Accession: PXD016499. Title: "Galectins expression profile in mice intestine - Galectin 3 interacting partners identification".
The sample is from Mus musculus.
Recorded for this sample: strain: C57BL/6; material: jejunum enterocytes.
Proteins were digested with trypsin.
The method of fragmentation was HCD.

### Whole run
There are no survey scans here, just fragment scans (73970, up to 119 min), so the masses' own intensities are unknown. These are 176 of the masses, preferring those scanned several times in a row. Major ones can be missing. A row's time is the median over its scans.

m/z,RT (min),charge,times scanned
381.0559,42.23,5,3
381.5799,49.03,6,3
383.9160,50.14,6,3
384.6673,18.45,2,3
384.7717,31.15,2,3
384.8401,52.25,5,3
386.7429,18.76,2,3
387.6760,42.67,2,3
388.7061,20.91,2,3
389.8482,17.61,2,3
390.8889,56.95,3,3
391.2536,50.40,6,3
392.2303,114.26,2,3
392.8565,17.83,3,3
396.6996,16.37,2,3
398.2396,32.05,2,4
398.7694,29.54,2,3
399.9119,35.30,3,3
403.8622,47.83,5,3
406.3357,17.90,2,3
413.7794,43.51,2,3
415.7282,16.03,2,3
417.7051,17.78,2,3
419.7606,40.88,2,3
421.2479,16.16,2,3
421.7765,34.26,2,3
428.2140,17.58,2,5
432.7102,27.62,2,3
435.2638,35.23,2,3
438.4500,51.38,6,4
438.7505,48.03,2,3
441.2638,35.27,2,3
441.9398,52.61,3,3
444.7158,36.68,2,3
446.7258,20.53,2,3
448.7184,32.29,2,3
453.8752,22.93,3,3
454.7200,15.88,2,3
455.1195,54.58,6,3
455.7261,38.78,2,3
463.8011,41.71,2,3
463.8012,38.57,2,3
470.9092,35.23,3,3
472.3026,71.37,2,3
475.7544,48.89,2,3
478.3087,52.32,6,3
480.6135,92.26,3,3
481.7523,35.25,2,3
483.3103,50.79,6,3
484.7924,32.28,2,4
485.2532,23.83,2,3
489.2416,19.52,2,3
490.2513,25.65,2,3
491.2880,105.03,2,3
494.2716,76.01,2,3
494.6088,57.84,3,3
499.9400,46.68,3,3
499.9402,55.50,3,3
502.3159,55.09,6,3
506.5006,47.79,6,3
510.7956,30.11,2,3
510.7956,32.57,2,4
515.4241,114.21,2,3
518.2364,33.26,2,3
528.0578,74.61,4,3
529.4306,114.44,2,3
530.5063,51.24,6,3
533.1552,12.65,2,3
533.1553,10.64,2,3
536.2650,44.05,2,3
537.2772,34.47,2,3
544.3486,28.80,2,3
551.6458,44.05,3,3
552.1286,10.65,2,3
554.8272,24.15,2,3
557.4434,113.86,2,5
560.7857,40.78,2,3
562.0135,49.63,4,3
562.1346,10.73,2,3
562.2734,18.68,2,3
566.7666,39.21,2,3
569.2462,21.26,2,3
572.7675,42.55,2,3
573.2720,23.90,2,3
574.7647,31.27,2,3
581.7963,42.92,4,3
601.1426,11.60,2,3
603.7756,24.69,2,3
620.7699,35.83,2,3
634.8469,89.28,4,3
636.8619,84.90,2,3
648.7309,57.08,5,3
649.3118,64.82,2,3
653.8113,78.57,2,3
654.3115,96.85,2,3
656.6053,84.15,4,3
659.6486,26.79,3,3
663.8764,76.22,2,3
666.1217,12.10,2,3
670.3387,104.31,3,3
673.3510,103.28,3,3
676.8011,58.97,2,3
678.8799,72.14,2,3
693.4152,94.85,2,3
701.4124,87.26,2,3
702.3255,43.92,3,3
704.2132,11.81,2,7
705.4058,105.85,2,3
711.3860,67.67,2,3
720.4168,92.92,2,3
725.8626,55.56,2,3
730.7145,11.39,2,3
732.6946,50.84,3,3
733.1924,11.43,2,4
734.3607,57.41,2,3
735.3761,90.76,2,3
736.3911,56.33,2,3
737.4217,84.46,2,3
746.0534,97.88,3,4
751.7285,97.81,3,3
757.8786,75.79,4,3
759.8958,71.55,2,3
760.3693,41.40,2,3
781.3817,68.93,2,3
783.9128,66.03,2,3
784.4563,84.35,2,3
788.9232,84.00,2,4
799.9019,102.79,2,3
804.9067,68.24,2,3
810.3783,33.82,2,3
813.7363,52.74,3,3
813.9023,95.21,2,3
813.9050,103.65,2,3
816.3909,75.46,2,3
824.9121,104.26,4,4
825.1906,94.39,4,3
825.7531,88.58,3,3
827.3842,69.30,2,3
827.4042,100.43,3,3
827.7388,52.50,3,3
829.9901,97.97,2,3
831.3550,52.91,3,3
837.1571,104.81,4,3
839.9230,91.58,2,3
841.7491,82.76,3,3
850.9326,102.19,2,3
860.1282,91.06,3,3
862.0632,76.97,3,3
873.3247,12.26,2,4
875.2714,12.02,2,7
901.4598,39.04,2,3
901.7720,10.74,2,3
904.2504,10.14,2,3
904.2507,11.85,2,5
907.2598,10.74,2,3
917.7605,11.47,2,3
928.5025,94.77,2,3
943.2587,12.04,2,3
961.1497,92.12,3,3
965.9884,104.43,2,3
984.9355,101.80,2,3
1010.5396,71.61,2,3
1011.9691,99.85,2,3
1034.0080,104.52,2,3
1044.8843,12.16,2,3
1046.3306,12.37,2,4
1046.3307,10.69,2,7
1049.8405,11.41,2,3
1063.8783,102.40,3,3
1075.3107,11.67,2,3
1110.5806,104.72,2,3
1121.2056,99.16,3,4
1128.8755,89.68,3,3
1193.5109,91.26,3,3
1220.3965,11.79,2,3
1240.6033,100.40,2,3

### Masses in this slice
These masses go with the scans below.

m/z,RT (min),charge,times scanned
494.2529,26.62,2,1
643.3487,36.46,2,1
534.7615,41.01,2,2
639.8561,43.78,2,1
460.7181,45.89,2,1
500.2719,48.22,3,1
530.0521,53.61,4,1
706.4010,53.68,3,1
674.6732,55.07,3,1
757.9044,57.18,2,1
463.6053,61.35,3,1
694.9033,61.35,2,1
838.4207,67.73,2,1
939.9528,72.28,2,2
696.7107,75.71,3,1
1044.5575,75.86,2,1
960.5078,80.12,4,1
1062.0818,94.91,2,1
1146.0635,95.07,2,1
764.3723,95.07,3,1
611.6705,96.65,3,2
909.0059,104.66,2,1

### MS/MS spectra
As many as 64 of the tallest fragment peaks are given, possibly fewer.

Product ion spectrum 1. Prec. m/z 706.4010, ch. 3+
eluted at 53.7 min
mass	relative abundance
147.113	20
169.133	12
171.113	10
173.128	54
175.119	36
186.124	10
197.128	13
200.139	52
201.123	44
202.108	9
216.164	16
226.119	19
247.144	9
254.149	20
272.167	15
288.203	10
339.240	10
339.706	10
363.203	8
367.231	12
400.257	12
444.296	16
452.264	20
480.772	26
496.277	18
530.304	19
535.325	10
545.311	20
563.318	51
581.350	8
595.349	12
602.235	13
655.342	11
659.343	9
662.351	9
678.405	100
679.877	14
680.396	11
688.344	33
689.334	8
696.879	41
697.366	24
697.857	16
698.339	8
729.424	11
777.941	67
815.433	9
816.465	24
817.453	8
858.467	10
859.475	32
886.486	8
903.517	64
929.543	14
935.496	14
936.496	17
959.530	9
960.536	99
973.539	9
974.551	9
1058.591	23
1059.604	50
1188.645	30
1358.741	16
Possible sequences:
* SIAKYPVGIEVGPQPHGVLR - near certain
Marked peaks: y1+ = 175.119; y2+ = 288.203; y4+ = 444.296; y5+ = 581.350; y6+ = 678.405; y6++ = 339.706; y8+ = 903.517; y8++ = 452.264; y9+ = 960.536; y9++ = 480.772; y10+ = 1059.604; y10++ = 530.304; y11+ = 1188.645; y13+ = 1358.741; y13++ = 679.877; y14++ = 729.424; y15++ = 777.941; y16++ = 859.475; b2+ = 201.123; b4+ = 400.257; b5+ = 563.318; b8+ = 816.465; b9+ = 929.543; b10+ = 1058.591; y8-NH3+ = 886.486; b3-H2O+ = 254.149; b5-H2O+ = 545.311; a2+ = 173.128; a5+ = 535.325; PV-CO internal = 169.133; GI internal = 171.113; PV internal = 197.128; AK internal = 200.139; PQ internal = 226.119; AKY internal = 363.203; PVGI internal = 367.231; PVGIE internal = 496.277; PVGIEV internal = 595.349

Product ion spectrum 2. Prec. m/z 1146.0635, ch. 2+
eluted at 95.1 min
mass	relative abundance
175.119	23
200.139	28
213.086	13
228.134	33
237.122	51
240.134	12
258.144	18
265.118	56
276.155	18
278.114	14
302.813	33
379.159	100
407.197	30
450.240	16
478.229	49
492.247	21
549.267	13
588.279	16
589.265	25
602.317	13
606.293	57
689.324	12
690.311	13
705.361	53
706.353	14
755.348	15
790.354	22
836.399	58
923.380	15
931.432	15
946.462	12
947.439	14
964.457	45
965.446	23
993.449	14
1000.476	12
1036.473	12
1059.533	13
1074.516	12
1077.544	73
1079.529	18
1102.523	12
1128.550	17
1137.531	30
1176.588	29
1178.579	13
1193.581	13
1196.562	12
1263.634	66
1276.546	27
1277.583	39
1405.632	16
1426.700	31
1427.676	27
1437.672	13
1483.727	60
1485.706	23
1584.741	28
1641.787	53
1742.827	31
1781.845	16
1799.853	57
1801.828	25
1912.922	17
Possible sequences:
* TYNLGTGTGYSVLQMVQAMEK - very likely
Marked peaks: y2+ = 276.155; y3+ = 407.197; y4+ = 478.229; y5+ = 606.293; y6+ = 705.361; y7+ = 836.399; y8+ = 964.457; y9+ = 1077.544; y11+ = 1263.634; y12+ = 1426.700; y13+ = 1483.727; y15+ = 1641.787; y16+ = 1742.827; y17+ = 1799.853; y18+ = 1912.922; b2+ = 265.118; b3+ = 379.159; b4+ = 492.247; b5+ = 549.267; y2-H2O+ = 258.144; y5-H2O+ = 588.279; y5-NH3+ = 589.265; y8-H2O+ = 946.462; y8-NH3+ = 947.439; y9-H2O+ = 1059.533; y17-H2O+ = 1781.845; b7-H2O+ = 689.324; b7-NH3+ = 690.311; b12-H2O+ = 1196.562; b14-H2O+ = 1437.672; a2+ = 237.122; parent-NH3++ = 1137.531; NL-CO internal = 200.139; NL internal = 228.134; YN internal = 278.114

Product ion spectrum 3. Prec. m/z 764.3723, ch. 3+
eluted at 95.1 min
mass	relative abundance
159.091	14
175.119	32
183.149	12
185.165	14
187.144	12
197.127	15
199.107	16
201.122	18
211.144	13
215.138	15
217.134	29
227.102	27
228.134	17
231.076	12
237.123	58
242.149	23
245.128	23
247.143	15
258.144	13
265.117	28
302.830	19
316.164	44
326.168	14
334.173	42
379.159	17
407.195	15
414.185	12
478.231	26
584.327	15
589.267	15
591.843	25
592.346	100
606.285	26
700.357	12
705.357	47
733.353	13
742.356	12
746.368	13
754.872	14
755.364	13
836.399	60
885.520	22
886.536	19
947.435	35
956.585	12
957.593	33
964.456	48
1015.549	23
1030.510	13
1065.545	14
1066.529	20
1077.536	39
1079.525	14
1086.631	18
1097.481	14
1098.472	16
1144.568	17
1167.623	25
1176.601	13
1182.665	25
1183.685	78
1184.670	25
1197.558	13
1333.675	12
Same neutral mass as scan 2, in a different charge state and at about the same time. The peaks in common include scan 2's b3+, y3+, y4+, y5+, y6+, y7+, y8+ and y9+.
Possible sequences:
* TYNLGTGTGYSVLQMVQAMEK - near certain
Marked peaks: y3+ = 407.195; y4+ = 478.231; y5+ = 606.285; y6+ = 705.357; y7+ = 836.399; y8+ = 964.456; y9+ = 1077.536; y10+ = 1176.601; y13++ = 742.356; b2+ = 265.117; b3+ = 379.159; y2-H2O+ = 258.144; y5-NH3+ = 589.267; y8-NH3+ = 947.435; y13-H2O++ = 733.353; b11-H2O+ = 1097.481; b11-NH3+ = 1098.472; a2+ = 237.123

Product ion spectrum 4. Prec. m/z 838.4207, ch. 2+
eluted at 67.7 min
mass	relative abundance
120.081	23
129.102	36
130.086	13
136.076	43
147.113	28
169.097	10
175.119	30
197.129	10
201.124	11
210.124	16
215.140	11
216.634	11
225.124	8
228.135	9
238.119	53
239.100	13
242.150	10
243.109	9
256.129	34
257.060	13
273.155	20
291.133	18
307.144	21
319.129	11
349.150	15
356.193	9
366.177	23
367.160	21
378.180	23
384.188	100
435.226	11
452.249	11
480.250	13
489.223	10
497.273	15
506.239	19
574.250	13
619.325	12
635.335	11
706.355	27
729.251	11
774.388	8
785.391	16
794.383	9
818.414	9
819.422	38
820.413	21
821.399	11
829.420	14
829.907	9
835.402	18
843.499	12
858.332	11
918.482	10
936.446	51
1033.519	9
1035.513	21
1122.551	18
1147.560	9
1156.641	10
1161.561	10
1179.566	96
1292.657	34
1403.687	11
Possible sequences:
* (ac)-VNQIGSVTESLQAC(cam)K - toss-up
* (ac)-VNQIGSVTESIQAC(cam)K - long shot
Mass alone cannot separate the I and L versions.
Marked peaks (best match): y1+ = 147.113; y2+ = 307.144; y3+ = 378.180; y4+ = 506.239; y5+ = 619.325; y6+ = 706.355; y7+ = 835.402; y8+ = 936.446; y9+ = 1035.513; y10+ = 1122.551; y11+ = 1179.566; y12+ = 1292.657; b2+ = 256.129; b3+ = 384.188; b4+ = 497.273; y1-H2O+ = 129.102; y1-NH3+ = 130.086; y11-H2O+ = 1161.561; y13-NH3+ = 1403.687; b2-H2O+ = 238.119; b2-NH3+ = 239.100; b3-H2O+ = 366.177; b3-NH3+ = 367.160; b4-NH3+ = 480.250; a2+ = 228.135; a3+ = 356.193; parent-H2O++ = 829.420; parent-NH3++ = 829.907; VT internal = 201.124; QI internal = 242.150; NQ internal = 243.109

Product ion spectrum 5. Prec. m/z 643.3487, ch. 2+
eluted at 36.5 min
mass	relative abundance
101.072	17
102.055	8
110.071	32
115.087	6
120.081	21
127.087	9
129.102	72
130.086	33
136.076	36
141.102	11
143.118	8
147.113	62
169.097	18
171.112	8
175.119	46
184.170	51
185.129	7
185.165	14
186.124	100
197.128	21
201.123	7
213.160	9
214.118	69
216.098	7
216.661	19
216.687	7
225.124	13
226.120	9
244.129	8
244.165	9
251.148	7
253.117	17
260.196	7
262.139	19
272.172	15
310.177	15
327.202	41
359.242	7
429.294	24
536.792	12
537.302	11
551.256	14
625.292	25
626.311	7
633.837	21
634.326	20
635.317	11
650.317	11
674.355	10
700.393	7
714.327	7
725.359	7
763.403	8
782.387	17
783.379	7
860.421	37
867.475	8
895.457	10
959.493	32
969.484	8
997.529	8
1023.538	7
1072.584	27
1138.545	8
Possible sequences:
* NVLVGEHNIYK - near certain
Marked peaks: y1+ = 147.113; y2+ = 310.177; y4+ = 537.302; y5+ = 674.355; y7+ = 860.421; y8+ = 959.493; y9+ = 1072.584; y9++ = 536.792; b2+ = 214.118; b3+ = 327.202; y1-H2O+ = 129.102; y1-NH3+ = 130.086; a2+ = 186.124; VL-CO internal = 185.165; VL internal = 213.160; immonium E = 102.055; immonium H = 110.071; immonium Y = 136.076

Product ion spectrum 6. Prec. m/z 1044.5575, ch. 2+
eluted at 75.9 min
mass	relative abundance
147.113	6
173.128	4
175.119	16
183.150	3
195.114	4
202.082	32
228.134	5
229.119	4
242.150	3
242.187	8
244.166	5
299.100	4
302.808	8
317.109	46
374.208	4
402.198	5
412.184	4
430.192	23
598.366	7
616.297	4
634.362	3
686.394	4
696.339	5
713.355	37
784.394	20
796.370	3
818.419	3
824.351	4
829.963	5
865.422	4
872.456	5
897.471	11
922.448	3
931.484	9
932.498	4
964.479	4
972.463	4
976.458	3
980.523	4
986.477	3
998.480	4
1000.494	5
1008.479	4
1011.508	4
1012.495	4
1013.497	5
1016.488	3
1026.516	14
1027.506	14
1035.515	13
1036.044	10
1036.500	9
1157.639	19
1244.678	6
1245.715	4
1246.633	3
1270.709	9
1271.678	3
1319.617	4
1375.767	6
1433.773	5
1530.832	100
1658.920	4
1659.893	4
Possible sequences:
* NSDLKPYIIFIAPPSQER - near certain
Marked peaks: y1+ = 175.119; y5+ = 616.297; y6+ = 713.355; y7+ = 784.394; y8+ = 897.471; y10+ = 1157.639; y11+ = 1270.709; y12+ = 1433.773; y13+ = 1530.832; y14+ = 1658.920; y14++ = 829.963; b2+ = 202.082; b3+ = 317.109; b4+ = 430.192; b8+ = 931.484; b12+ = 1375.767; y6-NH3+ = 696.339; y9-NH3+ = 1027.506; b3-H2O+ = 299.100; b4-H2O+ = 412.184; a4+ = 402.198; parent-NH3++ = 1036.044; PP internal = 195.114; DL internal = 229.119; LK internal = 242.187; PYI internal = 374.208; PYIIF internal = 634.362

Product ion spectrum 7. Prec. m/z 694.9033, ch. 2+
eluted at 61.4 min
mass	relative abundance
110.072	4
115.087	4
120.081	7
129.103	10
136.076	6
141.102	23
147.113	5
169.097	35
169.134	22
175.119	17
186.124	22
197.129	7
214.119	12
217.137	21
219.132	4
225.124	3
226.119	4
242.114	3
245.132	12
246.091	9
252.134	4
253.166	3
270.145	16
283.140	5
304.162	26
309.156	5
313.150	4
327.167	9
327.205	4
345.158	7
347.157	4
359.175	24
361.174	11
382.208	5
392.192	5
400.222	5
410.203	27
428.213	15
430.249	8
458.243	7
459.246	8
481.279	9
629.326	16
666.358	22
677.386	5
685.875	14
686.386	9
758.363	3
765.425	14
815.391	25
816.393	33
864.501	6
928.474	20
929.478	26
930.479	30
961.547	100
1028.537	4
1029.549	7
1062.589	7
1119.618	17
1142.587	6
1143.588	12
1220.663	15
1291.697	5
Possible sequences:
* IRGETLGLIGFGR - very likely
Marked peaks: y1+ = 175.119; y10+ = 1062.589; y11+ = 1119.618; b2-NH3+ = 253.166; parent-NH3++ = 686.386; immonium F = 120.081
Probable co-eluting peptide: IMNVIGEPIDER, 2+, precursor 693.36. Ions: b2+ = 245.132; y2+ = 304.162; b3+ = 359.175; b4+ = 458.243; y5+ = 629.326; y6+ = 758.363; y7+ = 815.391; y8+ = 928.474

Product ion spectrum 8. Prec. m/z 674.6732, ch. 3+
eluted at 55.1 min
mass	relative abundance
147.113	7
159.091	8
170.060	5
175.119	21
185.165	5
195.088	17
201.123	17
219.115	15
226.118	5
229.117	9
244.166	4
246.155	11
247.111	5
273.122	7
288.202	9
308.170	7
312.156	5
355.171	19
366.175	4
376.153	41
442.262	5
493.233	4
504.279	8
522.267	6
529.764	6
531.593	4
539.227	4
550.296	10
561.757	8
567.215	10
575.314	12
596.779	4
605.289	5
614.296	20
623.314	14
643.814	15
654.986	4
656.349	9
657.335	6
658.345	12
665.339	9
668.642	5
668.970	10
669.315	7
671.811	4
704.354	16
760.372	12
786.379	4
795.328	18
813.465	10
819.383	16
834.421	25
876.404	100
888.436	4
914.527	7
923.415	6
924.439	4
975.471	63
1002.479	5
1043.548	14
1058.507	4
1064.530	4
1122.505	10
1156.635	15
Possible sequences:
* (+26)-RGDPELNDTDRIYYLR - long shot
Marked peaks: y1+ = 175.119; y2+ = 288.202; y6++ = 442.262; y8++ = 550.296; y13++ = 834.421; b3+ = 355.171; b8+ = 923.415; b13++ = 786.379; b15++ = 924.439

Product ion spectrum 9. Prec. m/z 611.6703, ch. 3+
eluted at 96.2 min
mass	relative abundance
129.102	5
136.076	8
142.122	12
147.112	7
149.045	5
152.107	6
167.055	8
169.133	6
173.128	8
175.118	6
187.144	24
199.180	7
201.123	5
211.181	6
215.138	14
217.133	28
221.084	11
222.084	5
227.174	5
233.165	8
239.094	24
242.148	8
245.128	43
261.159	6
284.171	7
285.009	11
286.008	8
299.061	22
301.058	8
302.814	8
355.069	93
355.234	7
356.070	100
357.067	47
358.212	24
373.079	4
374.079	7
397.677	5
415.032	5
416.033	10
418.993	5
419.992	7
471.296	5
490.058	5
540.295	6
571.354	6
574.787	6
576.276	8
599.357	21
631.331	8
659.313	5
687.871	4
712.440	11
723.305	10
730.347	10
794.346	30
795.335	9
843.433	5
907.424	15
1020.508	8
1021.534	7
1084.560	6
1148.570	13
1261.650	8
Possible sequences:
* LTPFILGALIAM(ox)YEHK - near certain
Marked peaks: y1+ = 147.112; y2+ = 284.171; y4+ = 576.276; y5+ = 723.305; y6+ = 794.346; y6++ = 397.677; y7+ = 907.424; y8+ = 1020.508; y10+ = 1148.570; y10++ = 574.787; y11+ = 1261.650; y11++ = 631.331; y12++ = 687.871; b2+ = 215.138; y1-H2O+ = 129.102; y5-CH4SO+ = 659.313; y6-CH4SO+ = 730.347; y7-CH4SO+ = 843.433; a2+ = 187.144; LGA internal = 242.148; ILGA internal = 355.234; PFI internal = 358.212; PFIL internal = 471.296; immonium Y = 136.076

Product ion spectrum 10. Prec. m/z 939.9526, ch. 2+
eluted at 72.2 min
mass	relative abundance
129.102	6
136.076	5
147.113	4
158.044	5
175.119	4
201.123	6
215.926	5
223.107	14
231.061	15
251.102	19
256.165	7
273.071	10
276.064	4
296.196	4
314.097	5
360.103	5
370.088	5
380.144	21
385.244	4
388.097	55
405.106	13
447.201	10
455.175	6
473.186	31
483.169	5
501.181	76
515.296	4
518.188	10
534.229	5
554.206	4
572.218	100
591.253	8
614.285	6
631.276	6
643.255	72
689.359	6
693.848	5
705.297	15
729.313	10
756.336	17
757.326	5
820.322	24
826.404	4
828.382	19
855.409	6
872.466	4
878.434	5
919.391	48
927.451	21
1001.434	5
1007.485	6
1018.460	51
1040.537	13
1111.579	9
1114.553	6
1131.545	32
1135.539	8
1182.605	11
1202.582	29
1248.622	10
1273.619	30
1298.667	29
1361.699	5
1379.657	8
Possible sequences:
* DC(cam)ELLLQEC(cam)IQQTTK - very likely
Marked peaks: y1+ = 147.113; y7+ = 878.434; y8+ = 1007.485; y9+ = 1135.539; y10+ = 1248.622; y11+ = 1361.699; b2+ = 276.064; b3+ = 405.106; b4+ = 518.188; b5+ = 631.276; y1-H2O+ = 129.102

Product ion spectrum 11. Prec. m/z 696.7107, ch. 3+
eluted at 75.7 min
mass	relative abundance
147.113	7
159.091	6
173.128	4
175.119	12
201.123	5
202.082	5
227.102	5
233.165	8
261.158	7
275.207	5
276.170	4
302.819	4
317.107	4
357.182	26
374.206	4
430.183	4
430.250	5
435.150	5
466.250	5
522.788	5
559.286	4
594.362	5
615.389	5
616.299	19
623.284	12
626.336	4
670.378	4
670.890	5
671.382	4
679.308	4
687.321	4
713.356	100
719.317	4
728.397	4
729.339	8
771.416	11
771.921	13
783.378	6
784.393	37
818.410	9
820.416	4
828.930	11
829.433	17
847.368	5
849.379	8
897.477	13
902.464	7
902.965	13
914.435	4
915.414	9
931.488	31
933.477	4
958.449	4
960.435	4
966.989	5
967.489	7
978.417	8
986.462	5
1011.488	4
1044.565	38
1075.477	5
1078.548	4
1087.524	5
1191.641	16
Same neutral mass as scan 6, in a different charge state and at about the same time. The peaks in common include that scan's b2+, b3+, b8+, y1+, y5+, y6+, y7+ and y8+.
Possible sequences:
* NSDLKPYIIFIAPPSQER - near certain
Marked peaks: y1+ = 175.119; y5+ = 616.299; y6+ = 713.356; y6++ = 357.182; y7+ = 784.393; y8+ = 897.477; b2+ = 202.082; b3+ = 317.107; b7+ = 818.410; b8+ = 931.488; b8++ = 466.250; b9+ = 1044.565; b9++ = 522.788; b10+ = 1191.641; b13-NH3++ = 728.397; IF-CO internal = 233.165; IF internal = 261.158; PYI internal = 374.206

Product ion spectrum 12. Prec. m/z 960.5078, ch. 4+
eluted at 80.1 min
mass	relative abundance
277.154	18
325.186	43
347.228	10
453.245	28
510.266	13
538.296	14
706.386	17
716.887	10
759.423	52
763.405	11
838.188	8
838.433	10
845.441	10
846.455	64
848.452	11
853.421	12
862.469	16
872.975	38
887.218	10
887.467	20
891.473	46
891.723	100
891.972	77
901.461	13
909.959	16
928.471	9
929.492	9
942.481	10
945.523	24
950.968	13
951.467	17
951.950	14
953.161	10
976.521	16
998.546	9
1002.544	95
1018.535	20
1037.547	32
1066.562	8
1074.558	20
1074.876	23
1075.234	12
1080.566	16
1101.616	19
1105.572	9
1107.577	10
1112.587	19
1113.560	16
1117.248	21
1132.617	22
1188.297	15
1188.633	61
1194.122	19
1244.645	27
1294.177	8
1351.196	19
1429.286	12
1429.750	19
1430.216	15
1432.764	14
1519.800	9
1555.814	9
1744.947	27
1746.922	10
Possible sequences:
* YIPVQQGPVGVNVTYGGDHIPKSPFSVGVSPSLDLSK - near certain
Marked peaks: y3+ = 347.228; y7+ = 759.423; y8+ = 846.455; y9+ = 945.523; y10+ = 1002.544; y11+ = 1101.616; y12+ = 1188.633; y14+ = 1432.764; y14++ = 716.887; y15+ = 1519.800; y17+ = 1744.947; y17++ = 872.975; y22++ = 1112.587; y23++ = 1194.122; y24++ = 1244.645; y25++ = 1294.177; y26++ = 1351.196; y28+++ = 953.161; y30+++ = 1018.535; y31++ = 1555.814; y31+++ = 1037.547; y35+++ = 1188.297; y35++++ = 891.473; b2+ = 277.154; PVQ internal = 325.186; PVQQ internal = 453.245; PVQQG internal = 510.266; y35++++ 13C = 891.723; y35++++ 13C2 = 891.972

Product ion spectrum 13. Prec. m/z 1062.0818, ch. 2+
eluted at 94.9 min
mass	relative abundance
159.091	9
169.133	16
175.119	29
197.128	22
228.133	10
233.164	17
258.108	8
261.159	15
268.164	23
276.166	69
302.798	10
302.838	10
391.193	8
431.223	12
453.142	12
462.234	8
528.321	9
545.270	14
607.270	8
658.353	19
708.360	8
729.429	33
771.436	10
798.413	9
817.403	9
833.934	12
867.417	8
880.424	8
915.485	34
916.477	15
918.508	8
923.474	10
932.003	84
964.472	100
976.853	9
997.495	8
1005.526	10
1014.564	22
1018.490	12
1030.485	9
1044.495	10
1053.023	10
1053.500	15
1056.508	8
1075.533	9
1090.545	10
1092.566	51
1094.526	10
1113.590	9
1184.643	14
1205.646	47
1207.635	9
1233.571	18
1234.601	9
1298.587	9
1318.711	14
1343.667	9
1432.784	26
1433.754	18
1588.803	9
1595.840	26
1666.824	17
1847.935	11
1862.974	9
Possible sequences:
* LFPVAYNLIKPFLSEDTR - near certain
Marked peaks: y1+ = 175.119; y2+ = 276.166; y3+ = 391.193; y5+ = 607.270; y7+ = 867.417; y8+ = 964.472; y9+ = 1092.566; y10+ = 1205.646; y11+ = 1318.711; y12+ = 1432.784; y13+ = 1595.840; y13++ = 798.413; y14++ = 833.934; y16+ = 1862.974; y16++ = 932.003; y17++ = 1005.526; b2+ = 261.159; b5+ = 528.321; b8+ = 918.508; y9-NH3+ = 1075.533; y16-NH3++ = 923.474; b9-NH3+ = 1014.564; b16-H2O++ = 915.485; a2+ = 233.164; PV-CO internal = 169.133; PV internal = 197.128; NL internal = 228.133; PVA internal = 268.164; AYNL internal = 462.234; PVAYN internal = 545.270; PVAYNL internal = 658.353

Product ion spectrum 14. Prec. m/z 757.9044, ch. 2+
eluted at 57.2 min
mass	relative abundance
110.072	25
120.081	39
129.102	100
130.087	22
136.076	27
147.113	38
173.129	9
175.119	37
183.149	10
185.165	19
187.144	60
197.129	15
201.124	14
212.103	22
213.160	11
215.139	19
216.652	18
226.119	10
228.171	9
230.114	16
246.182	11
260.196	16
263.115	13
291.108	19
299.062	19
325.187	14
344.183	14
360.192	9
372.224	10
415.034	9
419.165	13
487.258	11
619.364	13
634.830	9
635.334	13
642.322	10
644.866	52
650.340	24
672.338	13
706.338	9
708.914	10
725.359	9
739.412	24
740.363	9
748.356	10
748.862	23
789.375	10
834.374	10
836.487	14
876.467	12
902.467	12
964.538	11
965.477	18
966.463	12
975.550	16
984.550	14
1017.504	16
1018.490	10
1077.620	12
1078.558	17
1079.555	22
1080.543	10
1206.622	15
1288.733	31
Possible sequences:
* RENLEFIDVH(ox)VK - likely
Marked peaks: y1+ = 147.113; y2+ = 246.182; b5+ = 642.322; b7+ = 902.467; b8+ = 1017.504; y1-H2O+ = 129.102; y1-NH3+ = 130.087; y2-H2O+ = 228.171; immonium H = 110.072; immonium F = 120.081

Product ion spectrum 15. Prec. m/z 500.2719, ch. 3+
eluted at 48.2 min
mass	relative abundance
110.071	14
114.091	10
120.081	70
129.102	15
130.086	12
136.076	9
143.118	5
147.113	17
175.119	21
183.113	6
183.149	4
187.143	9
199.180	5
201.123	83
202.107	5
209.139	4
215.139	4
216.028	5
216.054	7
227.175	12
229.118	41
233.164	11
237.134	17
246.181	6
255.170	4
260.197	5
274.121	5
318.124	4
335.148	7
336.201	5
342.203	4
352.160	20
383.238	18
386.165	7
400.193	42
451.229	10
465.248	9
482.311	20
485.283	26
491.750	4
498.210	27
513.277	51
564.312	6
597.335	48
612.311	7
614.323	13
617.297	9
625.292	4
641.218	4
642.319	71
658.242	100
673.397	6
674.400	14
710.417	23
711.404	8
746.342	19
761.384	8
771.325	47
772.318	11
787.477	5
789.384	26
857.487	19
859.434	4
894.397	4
Possible sequences:
* RENLEFIDVHVK - near certain
Marked peaks: y1+ = 147.113; y2+ = 246.181; y3+ = 383.238; y4+ = 482.311; y5+ = 597.335; y6+ = 710.417; y7+ = 857.487; b3+ = 400.193; b4+ = 513.277; b5+ = 642.319; b6+ = 789.384; y1-H2O+ = 129.102; y1-NH3+ = 130.086; b5-NH3+ = 625.292; a4+ = 485.283; a5+ = 614.323; VHV internal = 336.201; DVH internal = 352.160; DVHV internal = 451.229; IDVH internal = 465.248; immonium H = 110.071; immonium F = 120.081
Probable co-eluting peptide: DLIC(cam)YC(cam)R, 2+, precursor 500.22. Ions: y1+ = 175.119; b2+ = 229.118; y2+ = 335.148; b3+ = 342.203; y3+ = 498.210; y4+ = 658.242; y5+ = 771.325

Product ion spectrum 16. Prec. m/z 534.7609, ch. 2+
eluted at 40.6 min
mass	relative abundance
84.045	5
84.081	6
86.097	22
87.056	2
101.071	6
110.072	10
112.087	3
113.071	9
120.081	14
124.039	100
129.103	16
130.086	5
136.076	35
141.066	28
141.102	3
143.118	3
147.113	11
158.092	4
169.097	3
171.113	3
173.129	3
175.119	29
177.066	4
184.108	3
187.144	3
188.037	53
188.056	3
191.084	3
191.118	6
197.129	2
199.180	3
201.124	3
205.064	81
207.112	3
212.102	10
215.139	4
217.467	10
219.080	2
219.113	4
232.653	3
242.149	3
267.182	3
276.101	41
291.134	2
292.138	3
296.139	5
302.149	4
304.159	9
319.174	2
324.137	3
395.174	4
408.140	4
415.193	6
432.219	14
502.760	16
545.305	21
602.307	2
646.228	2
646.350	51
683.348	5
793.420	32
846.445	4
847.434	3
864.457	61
Possible sequences:
* GM(ox)AFTLQER - near certain
Marked peaks: y1+ = 175.119; y2+ = 304.159; y3+ = 432.219; y4+ = 545.305; y5+ = 646.350; y6+ = 793.420; y7+ = 864.457; b2+ = 205.064; b3+ = 276.101; y1-NH3+ = 158.092; y3-NH3+ = 415.193; y7-H2O+ = 846.445; y7-NH3+ = 847.434; b2-CH4SO+ = 141.066; b3-CH4SO+ = 212.102; parent-CH4SO++ = 502.760; TL-CO internal = 187.144; M(ox)A-CO internal = 191.084; AF-CO internal = 191.118; TL-H2O internal = 197.129; TL internal = 215.139; M(ox)A internal = 219.080; AF internal = 219.113; LQ internal = 242.149; immonium E-H2O = 84.045; immonium L/I = 86.097; immonium Q = 101.071; immonium R-NH3 = 112.087; immonium F = 120.081

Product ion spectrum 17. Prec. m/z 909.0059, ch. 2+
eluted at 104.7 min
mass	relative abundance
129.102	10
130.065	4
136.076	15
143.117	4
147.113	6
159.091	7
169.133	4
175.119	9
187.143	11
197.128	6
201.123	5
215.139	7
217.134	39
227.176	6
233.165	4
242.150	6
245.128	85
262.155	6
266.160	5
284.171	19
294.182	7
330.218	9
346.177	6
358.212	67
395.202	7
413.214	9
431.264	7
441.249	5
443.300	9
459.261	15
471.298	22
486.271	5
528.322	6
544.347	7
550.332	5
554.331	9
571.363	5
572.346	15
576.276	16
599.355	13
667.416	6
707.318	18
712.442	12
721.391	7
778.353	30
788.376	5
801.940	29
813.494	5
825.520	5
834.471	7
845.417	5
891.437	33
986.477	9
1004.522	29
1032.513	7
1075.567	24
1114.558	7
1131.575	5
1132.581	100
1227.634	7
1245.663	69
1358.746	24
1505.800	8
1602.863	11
Relative to scan 9, this peptide measures about 15.99 Da lighter. Shared peaks include that scan's b2+, y1+, y2+ and y4+. Moved by the same mass: scan 9's y5+ to 707.318, y6+ to 778.353, y7+ to 891.437, y8+ to 1004.522, y10+ to 1132.581.
Possible sequences:
* LTPFILGALIAMYEHK - near certain
Marked peaks: y1+ = 147.113; y2+ = 284.171; y3+ = 413.214; y4+ = 576.276; y5+ = 707.318; y6+ = 778.353; y7+ = 891.437; y8+ = 1004.522; y9+ = 1075.567; y10+ = 1132.581; y11+ = 1245.663; y12+ = 1358.746; y13+ = 1505.800; y14+ = 1602.863; y14++ = 801.940; b2+ = 215.139; b4+ = 459.261; b5+ = 572.346; b8+ = 813.494; y1-H2O+ = 129.102; y2-H2O+ = 266.160; y3-H2O+ = 395.202; y10-H2O+ = 1114.558; b2-H2O+ = 197.128; b3-H2O+ = 294.182; b4-H2O+ = 441.249; b5-H2O+ = 554.331; b6-H2O+ = 667.416; a2+ = 187.143; a4+ = 431.264; a5+ = 544.347; PF-CO internal = 217.134; IL internal = 227.176; LGA internal = 242.150; PF internal = 245.128; TPF internal = 346.177; PFI internal = 358.212; PFIL internal = 471.298; PFILGA internal = 599.355; immonium Y = 136.076

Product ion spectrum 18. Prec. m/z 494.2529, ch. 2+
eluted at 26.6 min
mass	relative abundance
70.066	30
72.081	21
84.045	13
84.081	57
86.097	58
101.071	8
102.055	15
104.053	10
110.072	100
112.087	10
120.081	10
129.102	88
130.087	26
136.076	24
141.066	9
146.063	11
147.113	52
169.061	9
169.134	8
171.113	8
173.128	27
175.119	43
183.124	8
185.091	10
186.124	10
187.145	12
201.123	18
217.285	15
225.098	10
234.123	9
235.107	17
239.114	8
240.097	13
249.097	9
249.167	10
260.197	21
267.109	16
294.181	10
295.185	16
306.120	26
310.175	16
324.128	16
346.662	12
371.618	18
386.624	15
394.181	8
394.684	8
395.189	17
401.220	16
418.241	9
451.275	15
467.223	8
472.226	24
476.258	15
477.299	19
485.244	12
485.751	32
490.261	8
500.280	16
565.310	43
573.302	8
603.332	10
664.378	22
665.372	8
Possible sequences:
* (ac)-GSHVFTAAR - likely
Marked peaks: y1+ = 175.119; y4+ = 418.241; y5+ = 565.310; y6+ = 664.378; y7++ = 401.220; b3+ = 324.128; b2-H2O+ = 169.061; b3-H2O+ = 306.120; parent-H2O++ = 485.244; immonium V = 72.081; immonium H = 110.072; immonium R-NH3 = 112.087; immonium F = 120.081

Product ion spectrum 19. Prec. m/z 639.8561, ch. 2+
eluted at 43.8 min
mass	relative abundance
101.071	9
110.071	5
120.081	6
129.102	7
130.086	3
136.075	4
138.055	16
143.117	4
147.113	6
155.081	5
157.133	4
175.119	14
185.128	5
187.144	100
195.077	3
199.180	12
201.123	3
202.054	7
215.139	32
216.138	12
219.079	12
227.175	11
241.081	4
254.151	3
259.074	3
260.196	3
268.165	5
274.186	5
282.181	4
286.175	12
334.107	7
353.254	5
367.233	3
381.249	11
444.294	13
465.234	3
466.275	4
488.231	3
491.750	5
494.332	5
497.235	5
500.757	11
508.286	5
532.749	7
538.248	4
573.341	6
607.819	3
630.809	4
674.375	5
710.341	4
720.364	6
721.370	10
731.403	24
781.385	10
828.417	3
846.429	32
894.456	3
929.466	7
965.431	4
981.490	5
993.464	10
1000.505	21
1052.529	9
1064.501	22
Possible sequences:
* LLASIAEDYRK - very likely
Marked peaks: y1+ = 147.113; y3+ = 466.275; y5+ = 710.341; y6+ = 781.385; y7+ = 894.456; y8+ = 981.490; y9+ = 1052.529; b2+ = 227.175; y1-H2O+ = 129.102; y1-NH3+ = 130.086; b4-H2O+ = 367.233; a2+ = 199.180; immonium Y = 136.075

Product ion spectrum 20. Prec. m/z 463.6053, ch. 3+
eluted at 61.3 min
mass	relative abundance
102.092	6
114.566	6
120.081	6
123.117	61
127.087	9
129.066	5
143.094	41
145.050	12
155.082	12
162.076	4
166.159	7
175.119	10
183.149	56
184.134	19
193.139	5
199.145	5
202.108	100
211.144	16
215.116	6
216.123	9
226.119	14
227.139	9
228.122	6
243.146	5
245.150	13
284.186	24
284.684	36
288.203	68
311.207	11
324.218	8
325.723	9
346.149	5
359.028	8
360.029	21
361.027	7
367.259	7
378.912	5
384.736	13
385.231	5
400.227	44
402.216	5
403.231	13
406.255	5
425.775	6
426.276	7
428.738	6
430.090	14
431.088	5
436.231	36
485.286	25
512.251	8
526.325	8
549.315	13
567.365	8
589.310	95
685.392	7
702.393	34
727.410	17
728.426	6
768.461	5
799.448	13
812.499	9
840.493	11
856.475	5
Possible sequences:
* IRGETLGLIGFGR - very likely
Marked peaks: y1+ = 175.119; y4+ = 436.231; y5+ = 549.315; b7+ = 727.410; b8+ = 840.493; y2-NH3+ = 215.116; y7-NH3+ = 702.393; b2-NH3++ = 127.087; a8+ = 812.499; immonium F = 120.081
Probable co-eluting peptide: AGPIWDLR, 2+, precursor 464.26. Ions: b2+ = 129.066; b3+ = 226.119; y2+ = 288.203; y3+ = 403.231; y4+ = 589.310; y6+ = 799.448

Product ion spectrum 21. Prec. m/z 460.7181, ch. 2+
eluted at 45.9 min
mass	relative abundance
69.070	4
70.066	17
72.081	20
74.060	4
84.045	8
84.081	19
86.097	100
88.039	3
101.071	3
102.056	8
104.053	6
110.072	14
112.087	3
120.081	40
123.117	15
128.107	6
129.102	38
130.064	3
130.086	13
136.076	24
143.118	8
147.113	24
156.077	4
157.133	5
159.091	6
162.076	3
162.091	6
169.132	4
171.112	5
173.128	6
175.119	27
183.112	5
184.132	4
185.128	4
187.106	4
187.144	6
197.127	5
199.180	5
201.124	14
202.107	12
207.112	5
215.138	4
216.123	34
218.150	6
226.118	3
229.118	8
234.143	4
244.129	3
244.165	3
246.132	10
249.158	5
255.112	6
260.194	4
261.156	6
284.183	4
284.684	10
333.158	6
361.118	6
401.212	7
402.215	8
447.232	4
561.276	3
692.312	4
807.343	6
Possible sequences:
* IDMNWNK - near certain
Marked peaks: y1+ = 147.113; y2+ = 261.156; y3+ = 447.232; y4+ = 561.276; y5+ = 692.312; y6+ = 807.343; b2+ = 229.118; y1-H2O+ = 129.102; y1-NH3+ = 130.086; y2-NH3+ = 244.129; a2+ = 201.124; DMN internal = 361.118; immonium K-NH3 = 84.081; immonium L/I = 86.097; immonium D = 88.039; immonium M = 104.053; immonium W = 159.091

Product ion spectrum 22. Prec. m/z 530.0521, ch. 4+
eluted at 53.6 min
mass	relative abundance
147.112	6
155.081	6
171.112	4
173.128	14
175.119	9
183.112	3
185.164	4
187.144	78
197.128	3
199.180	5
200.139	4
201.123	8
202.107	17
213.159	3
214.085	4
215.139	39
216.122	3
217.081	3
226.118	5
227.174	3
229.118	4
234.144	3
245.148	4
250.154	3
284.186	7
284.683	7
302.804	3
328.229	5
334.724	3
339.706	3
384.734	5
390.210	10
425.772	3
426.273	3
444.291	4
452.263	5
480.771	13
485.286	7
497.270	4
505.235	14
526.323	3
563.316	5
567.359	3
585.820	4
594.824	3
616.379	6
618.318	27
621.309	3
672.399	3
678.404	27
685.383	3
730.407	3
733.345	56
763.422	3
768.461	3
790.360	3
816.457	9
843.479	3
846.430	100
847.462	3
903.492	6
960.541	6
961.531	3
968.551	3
Same neutral mass as scan 1, at another charge and at about the same time. Recurring here: scan 1's b8+, y1+, y4+, y6+, y6++, y8++, y9+ and y9++.
Possible sequences:
* SIAKYPVGIEVGPQPHGVLR - very likely
Marked peaks: y1+ = 175.119; y4+ = 444.291; y6+ = 678.404; y6++ = 339.706; y8++ = 452.263; y9+ = 960.541; y9++ = 480.771; y11++ = 594.824; b2+ = 201.123; b5+ = 563.316; b8+ = 816.457; y11-H2O++ = 585.820; b2-H2O+ = 183.112; a2+ = 173.128
Probable co-eluting peptide: TLLDIDNTR, 2+, precursor 530.79. Ions: b2+ = 215.139; y3+ = 390.210; y4+ = 505.235; y5+ = 618.318; y6+ = 733.345; y7+ = 846.430

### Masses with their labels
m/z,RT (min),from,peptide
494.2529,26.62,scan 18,(ac)-GSHVFTAAR (uncertain)
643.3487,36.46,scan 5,NVLVGEHNIYK
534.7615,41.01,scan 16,GM(ox)AFTLQER
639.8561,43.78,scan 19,LLASIAEDYRK
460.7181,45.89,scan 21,IDMNWNK
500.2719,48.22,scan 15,RENLEFIDVHVK
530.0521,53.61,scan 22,SIAKYPVGIEVGPQPHGVLR
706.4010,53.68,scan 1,SIAKYPVGIEVGPQPHGVLR
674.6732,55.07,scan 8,(+26)-RGDPELNDTDRIYYLR (only a guess)
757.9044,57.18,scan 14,RENLEFIDVH(ox)VK (uncertain)
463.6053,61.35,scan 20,IRGETLGLIGFGR
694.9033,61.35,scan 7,IRGETLGLIGFGR
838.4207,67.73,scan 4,(ac)-VNQIGSVTESLQAC(cam)K (only a guess)
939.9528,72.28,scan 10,DC(cam)ELLLQEC(cam)IQQTTK
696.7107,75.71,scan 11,NSDLKPYIIFIAPPSQER
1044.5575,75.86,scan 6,NSDLKPYIIFIAPPSQER
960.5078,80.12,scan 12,YIPVQQGPVGVNVTYGGDHIPKSPFSVGVSPSLDLSK
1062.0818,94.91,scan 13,LFPVAYNLIKPFLSEDTR
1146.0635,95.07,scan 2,TYNLGTGTGYSVLQMVQAMEK
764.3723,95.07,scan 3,TYNLGTGTGYSVLQMVQAMEK
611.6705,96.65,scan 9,LTPFILGALIAM(ox)YEHK
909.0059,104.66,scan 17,LTPFILGALIAMYEHK